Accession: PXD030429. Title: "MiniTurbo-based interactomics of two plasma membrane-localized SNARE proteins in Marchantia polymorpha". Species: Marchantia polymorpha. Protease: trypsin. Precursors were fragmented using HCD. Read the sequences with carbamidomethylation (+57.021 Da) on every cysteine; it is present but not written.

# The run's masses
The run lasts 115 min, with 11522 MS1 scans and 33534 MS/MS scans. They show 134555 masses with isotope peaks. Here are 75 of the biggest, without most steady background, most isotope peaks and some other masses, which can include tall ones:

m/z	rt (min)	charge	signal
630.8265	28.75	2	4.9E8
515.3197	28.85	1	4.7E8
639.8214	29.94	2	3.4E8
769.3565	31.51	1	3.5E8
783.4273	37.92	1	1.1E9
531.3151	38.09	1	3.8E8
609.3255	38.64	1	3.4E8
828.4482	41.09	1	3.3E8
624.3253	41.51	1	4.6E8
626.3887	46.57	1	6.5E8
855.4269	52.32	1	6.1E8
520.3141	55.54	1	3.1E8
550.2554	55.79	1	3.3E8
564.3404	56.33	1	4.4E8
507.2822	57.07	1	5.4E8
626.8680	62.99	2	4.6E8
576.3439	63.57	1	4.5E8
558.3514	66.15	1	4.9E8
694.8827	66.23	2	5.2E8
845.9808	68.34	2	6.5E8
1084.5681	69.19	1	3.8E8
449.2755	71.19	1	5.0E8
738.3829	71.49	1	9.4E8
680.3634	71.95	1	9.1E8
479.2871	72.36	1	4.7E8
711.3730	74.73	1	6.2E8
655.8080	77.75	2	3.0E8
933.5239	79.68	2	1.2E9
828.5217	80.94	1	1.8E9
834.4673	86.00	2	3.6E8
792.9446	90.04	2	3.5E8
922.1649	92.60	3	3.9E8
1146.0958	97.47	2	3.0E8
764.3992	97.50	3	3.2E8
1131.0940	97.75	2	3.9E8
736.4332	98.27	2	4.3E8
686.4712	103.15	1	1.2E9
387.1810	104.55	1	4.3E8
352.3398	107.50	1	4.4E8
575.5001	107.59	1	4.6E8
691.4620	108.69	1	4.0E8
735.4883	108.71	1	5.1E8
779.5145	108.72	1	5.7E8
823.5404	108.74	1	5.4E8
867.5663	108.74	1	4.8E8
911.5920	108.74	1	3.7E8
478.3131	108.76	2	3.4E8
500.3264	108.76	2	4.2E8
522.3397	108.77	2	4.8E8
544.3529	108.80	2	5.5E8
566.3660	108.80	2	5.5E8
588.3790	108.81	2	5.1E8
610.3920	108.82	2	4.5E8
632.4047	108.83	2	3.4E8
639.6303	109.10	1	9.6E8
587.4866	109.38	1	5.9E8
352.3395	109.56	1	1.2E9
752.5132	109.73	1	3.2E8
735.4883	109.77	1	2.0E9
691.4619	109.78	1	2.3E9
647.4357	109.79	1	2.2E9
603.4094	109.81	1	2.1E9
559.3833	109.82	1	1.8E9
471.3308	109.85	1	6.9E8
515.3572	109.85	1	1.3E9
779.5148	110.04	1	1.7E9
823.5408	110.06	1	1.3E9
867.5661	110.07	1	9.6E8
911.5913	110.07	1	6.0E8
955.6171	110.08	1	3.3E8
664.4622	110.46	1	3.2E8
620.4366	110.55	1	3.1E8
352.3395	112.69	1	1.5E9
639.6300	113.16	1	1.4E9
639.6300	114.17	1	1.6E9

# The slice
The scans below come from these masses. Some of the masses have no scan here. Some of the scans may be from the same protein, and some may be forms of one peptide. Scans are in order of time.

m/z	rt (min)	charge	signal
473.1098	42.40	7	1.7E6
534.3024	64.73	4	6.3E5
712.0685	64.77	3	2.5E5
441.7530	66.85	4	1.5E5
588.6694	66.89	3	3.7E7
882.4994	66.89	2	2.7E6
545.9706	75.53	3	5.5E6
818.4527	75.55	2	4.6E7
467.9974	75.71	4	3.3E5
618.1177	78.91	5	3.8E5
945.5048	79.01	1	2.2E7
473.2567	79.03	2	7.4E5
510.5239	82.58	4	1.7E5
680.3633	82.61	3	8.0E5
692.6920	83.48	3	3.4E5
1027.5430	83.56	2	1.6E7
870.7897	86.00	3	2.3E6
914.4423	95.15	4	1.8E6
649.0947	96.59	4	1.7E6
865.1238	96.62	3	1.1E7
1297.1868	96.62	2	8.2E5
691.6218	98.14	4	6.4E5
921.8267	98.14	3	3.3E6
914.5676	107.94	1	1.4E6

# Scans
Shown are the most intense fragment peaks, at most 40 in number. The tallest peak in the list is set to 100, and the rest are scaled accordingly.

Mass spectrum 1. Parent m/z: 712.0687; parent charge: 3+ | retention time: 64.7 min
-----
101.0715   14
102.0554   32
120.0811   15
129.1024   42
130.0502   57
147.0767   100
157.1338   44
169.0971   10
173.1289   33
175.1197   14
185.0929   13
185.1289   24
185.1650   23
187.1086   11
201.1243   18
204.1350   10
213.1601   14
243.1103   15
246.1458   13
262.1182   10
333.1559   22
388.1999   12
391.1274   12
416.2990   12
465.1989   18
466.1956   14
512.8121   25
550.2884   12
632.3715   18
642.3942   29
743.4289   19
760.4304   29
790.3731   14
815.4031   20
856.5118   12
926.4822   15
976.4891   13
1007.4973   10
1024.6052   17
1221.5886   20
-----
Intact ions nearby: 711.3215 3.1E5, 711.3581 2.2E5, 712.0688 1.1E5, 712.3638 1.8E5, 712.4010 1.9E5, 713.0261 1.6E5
Peak labels: imm. Q 101.07 | imm. E 102.06 | y1-H2O+ 129.10 | b2+ 243.11 | y3+ 416.30 | y9++ 512.81 | y5+ 642.39 | y6+ 743.43 | y7+ 856.51 | b8+ 926.48 | y9+ 1024.61
Shortlist:
1. NQKLLEEAPSPALTPELRK	90%

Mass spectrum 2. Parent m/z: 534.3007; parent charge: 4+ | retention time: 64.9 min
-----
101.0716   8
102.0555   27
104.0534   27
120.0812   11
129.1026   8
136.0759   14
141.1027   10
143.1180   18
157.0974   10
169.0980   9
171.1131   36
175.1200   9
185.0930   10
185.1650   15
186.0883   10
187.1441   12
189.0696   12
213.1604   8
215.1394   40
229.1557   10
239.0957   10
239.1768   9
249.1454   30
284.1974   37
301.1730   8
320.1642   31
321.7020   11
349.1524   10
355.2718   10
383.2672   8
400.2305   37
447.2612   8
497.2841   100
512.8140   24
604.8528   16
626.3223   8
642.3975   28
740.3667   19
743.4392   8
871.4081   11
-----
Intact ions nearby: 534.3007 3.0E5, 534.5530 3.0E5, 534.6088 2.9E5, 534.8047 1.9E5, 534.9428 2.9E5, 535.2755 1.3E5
The same neutral mass as scan 1, at another charge and at about the same time. Shared peaks include that scan's y5+, y6+ and y9++.
Peak labels: imm. Q 101.07 | imm. E 102.06 | y1-H2O+ 129.10 | y5++ 321.70 | y9++ 512.81 | y11++ 604.85 | y5+ 642.40 | y6+ 743.44
Shortlist:
1. NQKLLEEAPSPALTPELRK	60%
Looks chimeric with: VALVYGQMNEPPGAR/3 at m/z 534.61, with b2+ 171.11 | y1+ 175.12 | b3+ 284.20 | b4+ 383.27 | y4+ 400.23 | y5+ 497.28 | y8+ 871.41

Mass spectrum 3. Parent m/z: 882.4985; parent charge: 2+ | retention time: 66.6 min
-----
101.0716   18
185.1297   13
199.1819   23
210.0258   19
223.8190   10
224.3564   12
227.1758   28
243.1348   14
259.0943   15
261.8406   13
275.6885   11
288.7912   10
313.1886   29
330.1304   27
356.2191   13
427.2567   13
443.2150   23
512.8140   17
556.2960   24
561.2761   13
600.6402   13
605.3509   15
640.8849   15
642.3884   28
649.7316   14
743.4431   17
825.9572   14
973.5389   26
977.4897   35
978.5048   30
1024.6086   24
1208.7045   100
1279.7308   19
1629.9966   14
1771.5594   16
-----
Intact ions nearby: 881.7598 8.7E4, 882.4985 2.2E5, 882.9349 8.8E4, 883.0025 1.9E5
Relative to scan 1, this peptide measures about 370.20 Da lighter. Recurring here: that scan's y5+, y6+, y9+ and y9++.
Peak labels: internal-AL 185.13 | a2+ 199.18 | b2+ 227.18 | internal-LE 243.13 | internal-EE 259.09 | internal-EEA 330.13 | b3+ 356.22 | internal-LEEA 443.22 | y9++ 512.81 | b5+ 556.30 | y5+ 642.39 | y6+ 743.44 | y15++ 825.96 | y9+ 1024.61 | y11+ 1208.70 | y12+ 1279.73
Shortlist:
1. LLEEAPSPALTPELRK	99%

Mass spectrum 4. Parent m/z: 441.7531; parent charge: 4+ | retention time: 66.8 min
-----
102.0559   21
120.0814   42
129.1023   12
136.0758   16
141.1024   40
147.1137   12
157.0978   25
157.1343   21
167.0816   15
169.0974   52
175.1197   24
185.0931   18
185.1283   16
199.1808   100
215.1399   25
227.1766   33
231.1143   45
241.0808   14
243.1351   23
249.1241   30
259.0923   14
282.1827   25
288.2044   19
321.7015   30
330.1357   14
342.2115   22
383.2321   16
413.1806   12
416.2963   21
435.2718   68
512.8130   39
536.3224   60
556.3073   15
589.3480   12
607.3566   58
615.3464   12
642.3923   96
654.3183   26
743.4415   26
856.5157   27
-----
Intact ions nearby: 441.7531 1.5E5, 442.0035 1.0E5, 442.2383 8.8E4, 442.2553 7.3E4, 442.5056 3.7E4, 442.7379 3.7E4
The same neutral mass as scan 3, in a different charge state and at about the same time. Recurring here: scan 3's b2+, b5+, y5+, y6+ and y9++.
Peak labels: imm. E 102.06 | y1-H2O+ 129.10 | y1+ 147.11 | a2+ 199.18 | b2+ 227.18 | internal-PAL 282.18 | y5++ 321.70 | y9+++ 342.21 | internal-PALT 383.23 | y3+ 416.30 | y9++ 512.81 | b5+ 556.31 | y5+ 642.39 | y6+ 743.44 | y7+ 856.52
Shortlist:
1. LLEEAPSPALTPELRK	99%

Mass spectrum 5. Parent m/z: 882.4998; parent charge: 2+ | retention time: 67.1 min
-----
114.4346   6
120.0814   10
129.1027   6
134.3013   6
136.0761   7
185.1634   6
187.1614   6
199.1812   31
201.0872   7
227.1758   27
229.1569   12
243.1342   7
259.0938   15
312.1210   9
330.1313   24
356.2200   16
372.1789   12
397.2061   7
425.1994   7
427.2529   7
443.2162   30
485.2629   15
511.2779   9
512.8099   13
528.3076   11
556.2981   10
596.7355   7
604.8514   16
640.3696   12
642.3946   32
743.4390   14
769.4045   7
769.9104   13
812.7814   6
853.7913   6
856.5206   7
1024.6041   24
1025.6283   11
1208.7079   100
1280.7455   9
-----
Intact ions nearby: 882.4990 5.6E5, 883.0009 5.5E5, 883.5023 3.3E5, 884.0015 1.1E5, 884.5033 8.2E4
The same neutral mass as scan 4, at another charge and at about the same time. Shared peaks include scan 4's b2+, b5+, y5+, y6+, y7+ and y9++.
Peak labels: y1-H2O+ 129.10 | a2+ 199.18 | internal-EA 201.09 | b2+ 227.18 | internal-LE 243.13 | internal-EE 259.09 | internal-EEA-H2O 312.12 | internal-EEA 330.13 | b3+ 356.22 | internal-LEE 372.18 | internal-LEEA 443.22 | b4+ 485.26 | y9++ 512.81 | y4-NH3+ 528.31 | b5+ 556.30 | y11++ 604.85 | y12++ 640.37 | y5+ 642.39 | y6+ 743.44 | y14++ 769.40 | y14++ isotope 769.91 | y7+ 856.52 | y9+ 1024.60 | y11+ 1208.71
Shortlist:
1. LLEEAPSPALTPELRK	99%

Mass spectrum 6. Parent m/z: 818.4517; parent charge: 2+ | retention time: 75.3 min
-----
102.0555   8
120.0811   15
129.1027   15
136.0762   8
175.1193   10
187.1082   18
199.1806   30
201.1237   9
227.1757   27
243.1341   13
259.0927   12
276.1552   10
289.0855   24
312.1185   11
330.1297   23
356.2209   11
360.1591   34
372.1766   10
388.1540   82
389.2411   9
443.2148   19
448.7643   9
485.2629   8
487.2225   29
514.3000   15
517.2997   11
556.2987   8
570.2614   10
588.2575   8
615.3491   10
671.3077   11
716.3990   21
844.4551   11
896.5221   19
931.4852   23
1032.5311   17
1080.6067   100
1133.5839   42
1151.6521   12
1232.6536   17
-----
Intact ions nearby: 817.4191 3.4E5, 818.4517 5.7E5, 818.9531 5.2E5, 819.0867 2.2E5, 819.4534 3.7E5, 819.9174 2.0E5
Compared with scan 3, this peptide measures about 128.09 Da lighter. The peaks in common include scan 3's b2+, b3+ and b5+. Moved by the same mass, divided by the ion's charge: that scan's y5+ to 514.30 (y4+ here), y6+ to 615.35 (y5+ here), y9+ to 896.52 (y8+ here), y9++ to 448.76 (y8++ here), y11+ to 1080.61 (y10+ here).
Peak labels: imm. E 102.06 | y1+ 175.12 | a2+ 199.18 | b2+ 227.18 | internal-EEA-H2O 312.12 | internal-EEA 330.13 | b3+ 356.22 | internal-LEE 372.18 | internal-LEEA 443.21 | y8++ 448.76 | b4+ 485.26 | y4+ 514.30 | b5+ 556.30 | y5+ 615.35 | y8+ 896.52 | y10+ 1080.61 | y11+ 1151.65
Shortlist:
1. LLEEAPSPALTPELR	99%

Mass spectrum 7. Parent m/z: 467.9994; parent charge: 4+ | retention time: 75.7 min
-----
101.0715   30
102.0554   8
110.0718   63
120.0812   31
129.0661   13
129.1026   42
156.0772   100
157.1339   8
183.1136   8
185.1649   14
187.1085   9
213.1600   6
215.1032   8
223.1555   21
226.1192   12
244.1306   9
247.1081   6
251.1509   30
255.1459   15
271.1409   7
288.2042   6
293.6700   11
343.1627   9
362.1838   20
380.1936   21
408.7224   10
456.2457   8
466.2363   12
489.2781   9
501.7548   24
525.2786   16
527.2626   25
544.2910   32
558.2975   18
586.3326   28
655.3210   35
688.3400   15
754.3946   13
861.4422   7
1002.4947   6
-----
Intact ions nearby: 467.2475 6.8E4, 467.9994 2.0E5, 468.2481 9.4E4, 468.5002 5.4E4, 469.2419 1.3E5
Peak labels: imm. Q 101.07 | imm. E 102.06 | imm. H 110.07 | imm. F 120.08 | y1+ 156.08 | internal-VL-CO 185.16 | internal-VL 213.16 | a2+ 223.16 | y4-NH3++ 226.12 | internal-DK 244.13 | b2+ 251.15 | y2+ 255.15 | internal-GNV 271.14 | b3-H2O+ 362.18 | b3+ 380.19 | y7++ 408.72 | y8++ 466.24 | y9++ 501.75 | y5+ 525.28 | b4+ 527.26 | y10++ 558.30 | b5+ 655.32 | y6+ 688.34 | b6+ 754.39 | y9+ 1002.49
Shortlist:
1. HIEFQVLADKYGNVVH	99%

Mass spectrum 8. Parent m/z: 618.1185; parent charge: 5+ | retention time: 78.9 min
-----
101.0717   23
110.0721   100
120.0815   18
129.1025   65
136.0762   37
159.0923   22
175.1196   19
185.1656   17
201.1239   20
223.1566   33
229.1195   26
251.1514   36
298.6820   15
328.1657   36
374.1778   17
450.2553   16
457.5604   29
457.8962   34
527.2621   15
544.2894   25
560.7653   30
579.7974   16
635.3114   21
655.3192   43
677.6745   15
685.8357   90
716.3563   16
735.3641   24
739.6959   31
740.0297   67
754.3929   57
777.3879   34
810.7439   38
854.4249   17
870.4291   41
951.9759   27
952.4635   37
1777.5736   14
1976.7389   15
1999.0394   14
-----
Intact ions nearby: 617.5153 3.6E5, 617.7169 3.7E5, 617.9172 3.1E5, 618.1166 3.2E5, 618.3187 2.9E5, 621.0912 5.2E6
Peak labels: imm. Q 101.07 | imm. H 110.07 | imm. F 120.08 | imm. Y 136.08 | y1+ 175.12 | internal-SI 201.12 | a2+ 223.16 | b2+ 251.15 | b5++ 328.17 | y9+++ 374.18 | y11+++ 457.56 | y11+++ isotope 457.90 | b4+ 527.26 | y9++ 560.77 | b5+ 655.32 | y17+++ 677.67 | y11++ 685.84 | y12++ 735.36 | y19+++ 739.70 | y19+++ isotope 740.03 | b6+ 754.39 | y20+++ 777.39 | y15++ 870.43 | y16++ 951.98
Shortlist:
1. HIEFQVLADKYGNVVHLGERDCSIQR as its M+3 isotope	90%

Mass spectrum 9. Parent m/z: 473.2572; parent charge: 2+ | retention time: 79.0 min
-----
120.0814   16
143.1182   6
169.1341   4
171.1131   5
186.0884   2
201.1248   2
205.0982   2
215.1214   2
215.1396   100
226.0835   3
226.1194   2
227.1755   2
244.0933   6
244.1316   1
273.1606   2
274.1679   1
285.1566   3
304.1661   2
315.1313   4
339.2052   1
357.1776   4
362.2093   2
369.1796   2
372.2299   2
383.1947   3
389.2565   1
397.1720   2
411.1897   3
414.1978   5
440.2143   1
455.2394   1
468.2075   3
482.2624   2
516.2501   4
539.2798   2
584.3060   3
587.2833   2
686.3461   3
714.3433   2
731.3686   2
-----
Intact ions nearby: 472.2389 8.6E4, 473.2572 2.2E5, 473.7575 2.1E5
Peak labels: imm. F 120.08 | a2+ 143.12 | b2+ 171.11 | internal-AN 186.09 | internal-GF 205.10 | y2+ 215.14 | internal-NE-H2O 226.08 | internal-NE 244.09 | b3+ 285.16 | internal-ANE 315.13 | internal-NEI 357.18 | y3+ 362.21 | b4-NH3+ 397.17 | b4+ 414.20 | b6+ 584.31 | b7-NH3+ 714.34 | b7+ 731.37
Shortlist:
1. VANEIGFPV	98%

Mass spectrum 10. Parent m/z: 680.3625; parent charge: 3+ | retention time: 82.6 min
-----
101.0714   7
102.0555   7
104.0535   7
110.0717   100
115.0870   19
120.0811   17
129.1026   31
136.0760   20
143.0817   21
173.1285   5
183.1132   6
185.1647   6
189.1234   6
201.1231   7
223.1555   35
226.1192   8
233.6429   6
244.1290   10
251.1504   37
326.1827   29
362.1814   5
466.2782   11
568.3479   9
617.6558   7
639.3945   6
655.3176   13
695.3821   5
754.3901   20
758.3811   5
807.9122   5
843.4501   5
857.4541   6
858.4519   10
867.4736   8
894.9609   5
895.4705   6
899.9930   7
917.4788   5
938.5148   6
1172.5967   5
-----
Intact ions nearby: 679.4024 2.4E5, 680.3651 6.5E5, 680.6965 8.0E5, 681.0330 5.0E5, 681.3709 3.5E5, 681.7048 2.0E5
Relative to scan 7, the neutral mass is about 170.10 Da heavier. The peaks in common include scan 7's b2+, b5+ and b6+. Shifted by that mass: scan 7's y1+ to 326.18 (y3+ here), y5+ to 695.38 (y7+ here), y6+ to 858.45 (y8+ here), y9+ to 1172.60 (y11+ here).
Peak labels: imm. Q 101.07 | imm. E 102.06 | imm. H 110.07 | imm. F 120.08 | imm. Y 136.08 | y2+ 189.12 | a2+ 223.16 | internal-DK 244.13 | b2+ 251.15 | y3+ 326.18 | b3-H2O+ 362.18 | b5+ 655.32 | y7+ 695.38 | b6+ 754.39 | b13++ 758.38 | b14++ 807.91 | b15++ 857.45 | y8+ 858.45 | b7+ 867.47 | y16++ 894.96 | y16++ isotope 895.47 | b16-NH3++ 917.48 | b8+ 938.51 | y11+ 1172.60
Shortlist:
1. HIEFQVLADKYGNVVHLG	99%

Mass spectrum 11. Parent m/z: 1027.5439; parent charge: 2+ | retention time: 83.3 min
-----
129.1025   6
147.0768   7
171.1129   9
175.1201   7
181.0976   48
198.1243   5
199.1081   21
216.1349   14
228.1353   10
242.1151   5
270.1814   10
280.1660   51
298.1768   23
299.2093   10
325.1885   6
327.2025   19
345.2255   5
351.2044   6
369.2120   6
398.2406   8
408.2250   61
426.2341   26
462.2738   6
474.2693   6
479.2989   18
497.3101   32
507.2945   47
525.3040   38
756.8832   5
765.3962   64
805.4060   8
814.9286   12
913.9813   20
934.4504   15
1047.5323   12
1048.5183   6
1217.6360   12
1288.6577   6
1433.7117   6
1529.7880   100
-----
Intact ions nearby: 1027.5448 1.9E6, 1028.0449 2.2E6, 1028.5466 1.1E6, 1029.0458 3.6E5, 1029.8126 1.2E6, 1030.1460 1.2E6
Peak labels: internal-GL 171.11 | y1+ 175.12 | internal-PT-H2O 181.10 | internal-PT 199.11 | b3+ 228.14 | internal-PGS 242.12 | internal-VPT-H2O 280.17 | internal-VPT 298.18 | b4+ 325.19 | y3+ 345.23 | a5+ 398.24 | b5-H2O+ 408.23 | b5+ 426.23 | y4+ 474.27 | a6+ 497.31 | b6-H2O+ 507.29 | b6+ 525.30 | y15-NH3++ 756.88 | y15++ 765.40 | y7+ 805.41 | y16++ 814.93 | y18++ 913.98 | y8+ 934.45 | y9+ 1047.53 | y11+ 1217.64 | y15+ 1529.79
Shortlist:
1. AGVPTVPGSAGLIETTEEAVR	99%

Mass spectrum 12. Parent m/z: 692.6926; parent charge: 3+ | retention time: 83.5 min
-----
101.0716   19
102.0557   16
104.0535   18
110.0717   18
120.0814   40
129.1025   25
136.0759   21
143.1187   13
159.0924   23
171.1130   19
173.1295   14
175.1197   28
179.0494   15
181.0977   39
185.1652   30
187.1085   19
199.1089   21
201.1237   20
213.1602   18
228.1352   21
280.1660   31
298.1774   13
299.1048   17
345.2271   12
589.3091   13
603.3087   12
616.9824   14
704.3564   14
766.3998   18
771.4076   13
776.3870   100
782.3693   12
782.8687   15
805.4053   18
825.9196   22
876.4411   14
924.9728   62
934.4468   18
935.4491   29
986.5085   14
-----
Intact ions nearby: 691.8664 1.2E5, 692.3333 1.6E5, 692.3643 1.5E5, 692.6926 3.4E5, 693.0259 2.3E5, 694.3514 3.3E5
Compared with scan 11, the neutral mass is about 21.98 Da heavier. The peaks in common include scan 11's b3+, y1+, y3+ and y7+. Shifted by that mass, divided by the ion's charge: scan 11's y15++ to 776.39, y16++ to 825.92, y18++ to 924.97.
Peak labels: a2+ 101.07 | imm. E 102.06 | y1+ 175.12 | b3+ 228.14 | internal-VPT-H2O 280.17 | internal-VPT 298.18 | y3+ 345.23 | y5+ 603.31 | y18+++ 616.98 | y6+ 704.36 | b9+ 766.40 | y15++ 776.39 | y7+ 805.41 | y16++ 825.92 | y17++ 876.44 | y18++ 924.97
Shortlist:
1. AGVPTVPGSAGLIETTEEAVR plus a sodium ion in place of a proton (+21.982 Da), site not determined	90%

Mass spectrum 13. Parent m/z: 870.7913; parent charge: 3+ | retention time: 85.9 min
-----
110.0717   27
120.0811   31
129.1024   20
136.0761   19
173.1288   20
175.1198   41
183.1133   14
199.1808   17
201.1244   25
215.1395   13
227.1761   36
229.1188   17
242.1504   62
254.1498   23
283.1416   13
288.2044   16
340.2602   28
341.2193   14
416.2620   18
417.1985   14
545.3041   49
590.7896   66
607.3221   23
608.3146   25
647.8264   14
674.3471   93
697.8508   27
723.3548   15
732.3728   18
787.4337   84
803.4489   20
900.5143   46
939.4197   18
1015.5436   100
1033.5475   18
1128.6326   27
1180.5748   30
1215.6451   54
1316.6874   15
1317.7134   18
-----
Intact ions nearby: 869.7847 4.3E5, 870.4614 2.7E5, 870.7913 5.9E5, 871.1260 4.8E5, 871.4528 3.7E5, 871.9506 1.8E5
Peak labels: imm. H 110.07 | internal-VT-CO 173.13 | y1+ 175.12 | internal-VT-H2O 183.11 | internal-LI-CO 199.18 | internal-VT 201.12 | internal-IT 215.14 | internal-LI 227.18 | internal-VE 229.12 | b2+ 242.15 | y2+ 288.20 | b3+ 341.22 | y3+ 416.26 | internal-TSID 417.20 | y4+ 545.30 | b10++ 590.79 | b5+ 607.32 | y5+ 674.35 | b12++ 697.85 | b13-H2O++ 732.37 | y6+ 787.43 | b7+ 803.45 | y7+ 900.51 | y8+ 1015.54 | b9+ 1033.55 | y9+ 1128.63 | b10+ 1180.57 | y10+ 1215.65
Shortlist:
1. IQVEHPVTEM[+15.9949]ITSIDLIEEQIR as its M+1 isotope	99%

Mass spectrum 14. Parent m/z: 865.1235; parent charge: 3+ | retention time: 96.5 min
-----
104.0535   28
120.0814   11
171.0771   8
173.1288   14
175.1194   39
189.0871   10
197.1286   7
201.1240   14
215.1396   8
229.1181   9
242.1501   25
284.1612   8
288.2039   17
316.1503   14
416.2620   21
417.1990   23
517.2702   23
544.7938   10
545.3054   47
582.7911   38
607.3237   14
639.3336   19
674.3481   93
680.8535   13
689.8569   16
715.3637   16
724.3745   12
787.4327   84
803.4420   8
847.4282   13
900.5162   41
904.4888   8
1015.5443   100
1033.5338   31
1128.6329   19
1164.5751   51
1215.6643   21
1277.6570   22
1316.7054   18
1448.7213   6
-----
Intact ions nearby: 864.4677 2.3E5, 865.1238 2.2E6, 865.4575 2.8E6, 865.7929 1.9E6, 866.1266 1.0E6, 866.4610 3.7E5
Peak labels: imm. M 104.05 | internal-TS-H2O 171.08 | internal-VT-CO 173.13 | y1+ 175.12 | internal-TS 189.09 | internal-PV 197.13 | internal-VT 201.12 | internal-IT 215.14 | internal-VE 229.12 | b2+ 242.15 | y2+ 288.20 | internal-SID 316.15 | y3+ 416.26 | internal-TSID 417.20 | b9++ 517.27 | y4+ 545.31 | b10++ 582.79 | b5+ 607.32 | b11++ 639.33 | y5+ 674.35 | b12-H2O++ 680.85 | b12++ 689.86 | b13-H2O++ 724.37 | y6+ 787.43 | b7+ 803.44 | b15++ 847.43 | y7+ 900.52 | b8+ 904.49 | y8+ 1015.54 | b9+ 1033.53 | y9+ 1128.63 | b10+ 1164.58 | y10+ 1215.66 | b11+ 1277.66 | y11+ 1316.71 | b13-NH3+ 1448.72
Shortlist:
1. IQVEHPVTEMITSIDLIEEQIR	99%

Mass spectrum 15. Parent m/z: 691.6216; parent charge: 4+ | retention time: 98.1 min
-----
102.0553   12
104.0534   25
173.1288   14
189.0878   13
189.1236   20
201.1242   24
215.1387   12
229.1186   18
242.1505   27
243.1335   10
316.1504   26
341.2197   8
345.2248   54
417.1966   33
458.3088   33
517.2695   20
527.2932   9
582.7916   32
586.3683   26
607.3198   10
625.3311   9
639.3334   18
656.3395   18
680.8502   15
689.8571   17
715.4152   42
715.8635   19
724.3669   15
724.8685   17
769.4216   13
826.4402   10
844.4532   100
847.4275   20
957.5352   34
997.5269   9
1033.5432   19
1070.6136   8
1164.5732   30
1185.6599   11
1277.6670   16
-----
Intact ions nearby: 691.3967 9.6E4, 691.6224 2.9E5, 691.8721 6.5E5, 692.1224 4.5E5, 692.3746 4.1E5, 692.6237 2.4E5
Compared with scan 14, the neutral mass is about 170.11 Da heavier. The peaks in common include that scan's b5+, b9++, b10+, b10++, b11+, b11++, b12++ and b15++. Shifted by that mass: that scan's y1+ to 345.22 (y3+ here), y2+ to 458.31 (y4+ here), y3+ to 586.37 (y5+ here), y4+ to 715.42 (y6+ here), y5+ to 844.45 (y7+ here).
Peak labels: imm. E 102.06 | imm. M 104.05 | internal-VT-CO 173.13 | internal-TS 189.09 | y2+ 189.12 | internal-VT 201.12 | internal-IT 215.14 | internal-VE 229.12 | b2+ 242.15 | internal-IE 243.13 | internal-SID 316.15 | b3+ 341.22 | y3+ 345.22 | internal-TSID 417.20 | y4+ 458.31 | b9++ 517.27 | internal-EQIR 527.29 | b10++ 582.79 | y5+ 586.37 | b5+ 607.32 | b11++ 639.33 | b12-H2O++ 680.85 | b12++ 689.86 | y6+ 715.42 | b13-H2O++ 724.37 | b13-H2O++ isotope 724.87 | y7-H2O+ 826.44 | y7+ 844.45 | b15++ 847.43 | y8+ 957.54 | y9+ 1070.61 | b10+ 1164.57 | y10+ 1185.66 | b11+ 1277.67
Shortlist:
1. IQVEHPVTEMITSIDLIEEQIRVA	99%

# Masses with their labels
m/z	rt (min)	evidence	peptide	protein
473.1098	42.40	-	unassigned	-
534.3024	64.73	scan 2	NQKLLEEAPSPALTPELRK (uncertain)	Biotin carboxylase (A0A176W9Z8), if the peptide is right
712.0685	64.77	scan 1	NQKLLEEAPSPALTPELRK	Biotin carboxylase (A0A176W9Z8)
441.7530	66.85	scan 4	LLEEAPSPALTPELRK	Biotin carboxylase (A0A176W9Z8)
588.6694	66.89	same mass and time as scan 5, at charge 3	LLEEAPSPALTPELRK	Biotin carboxylase (A0A176W9Z8)
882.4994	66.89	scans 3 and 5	LLEEAPSPALTPELRK	Biotin carboxylase (A0A176W9Z8)
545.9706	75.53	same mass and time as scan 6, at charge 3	LLEEAPSPALTPELR	Biotin carboxylase (A0A176W9Z8)
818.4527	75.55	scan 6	LLEEAPSPALTPELR	Biotin carboxylase (A0A176W9Z8)
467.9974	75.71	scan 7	HIEFQVLADKYGNVVH	Biotin carboxylase (A0A176W9Z8)
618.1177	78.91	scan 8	HIEFQVLADKYGNVVHLGERDCSIQR as its M+3 isotope	Biotin carboxylase (A0A176W9Z8)
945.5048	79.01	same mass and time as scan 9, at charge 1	VANEIGFPV	Biotin carboxylase (A0A176W9Z8)
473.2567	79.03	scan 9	VANEIGFPV	Biotin carboxylase (A0A176W9Z8)
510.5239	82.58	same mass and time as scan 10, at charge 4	HIEFQVLADKYGNVVHLG	Biotin carboxylase (A0A176W9Z8)
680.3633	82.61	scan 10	HIEFQVLADKYGNVVHLG	Biotin carboxylase (A0A176W9Z8)
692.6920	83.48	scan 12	AGVPTVPGSAGLIETTEEAVR with a sodium ion in place of a proton (+21.982 Da); the site is not settled	Biotin carboxylase (A0A176W9Z8)
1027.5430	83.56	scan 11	AGVPTVPGSAGLIETTEEAVR	Biotin carboxylase (A0A176W9Z8)
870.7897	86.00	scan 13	IQVEHPVTEM[+15.9949]ITSIDLIEEQIR as its M+1 isotope	Biotin carboxylase (A0A176W9Z8)
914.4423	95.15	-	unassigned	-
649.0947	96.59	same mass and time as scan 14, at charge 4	IQVEHPVTEMITSIDLIEEQIR	Biotin carboxylase (A0A176W9Z8)
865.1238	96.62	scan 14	IQVEHPVTEMITSIDLIEEQIR	Biotin carboxylase (A0A176W9Z8)
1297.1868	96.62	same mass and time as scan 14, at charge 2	IQVEHPVTEMITSIDLIEEQIR	Biotin carboxylase (A0A176W9Z8)
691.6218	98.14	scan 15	IQVEHPVTEMITSIDLIEEQIRVA	Biotin carboxylase (A0A176W9Z8)
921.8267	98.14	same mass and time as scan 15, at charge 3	IQVEHPVTEMITSIDLIEEQIRVA	Biotin carboxylase (A0A176W9Z8)
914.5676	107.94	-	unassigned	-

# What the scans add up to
- Scans 1, 3, 4, 5, 6, 7, 8, 9, 10, 11, 12, 13, 14 and 15: 10 peptides of Biotin carboxylase (AXG93_669s1170, A0A176W9Z8). These scans cover residues 223-252, 305-330, 332-350 and 391-414 of its 567 residues. Scan 2 may belong here too.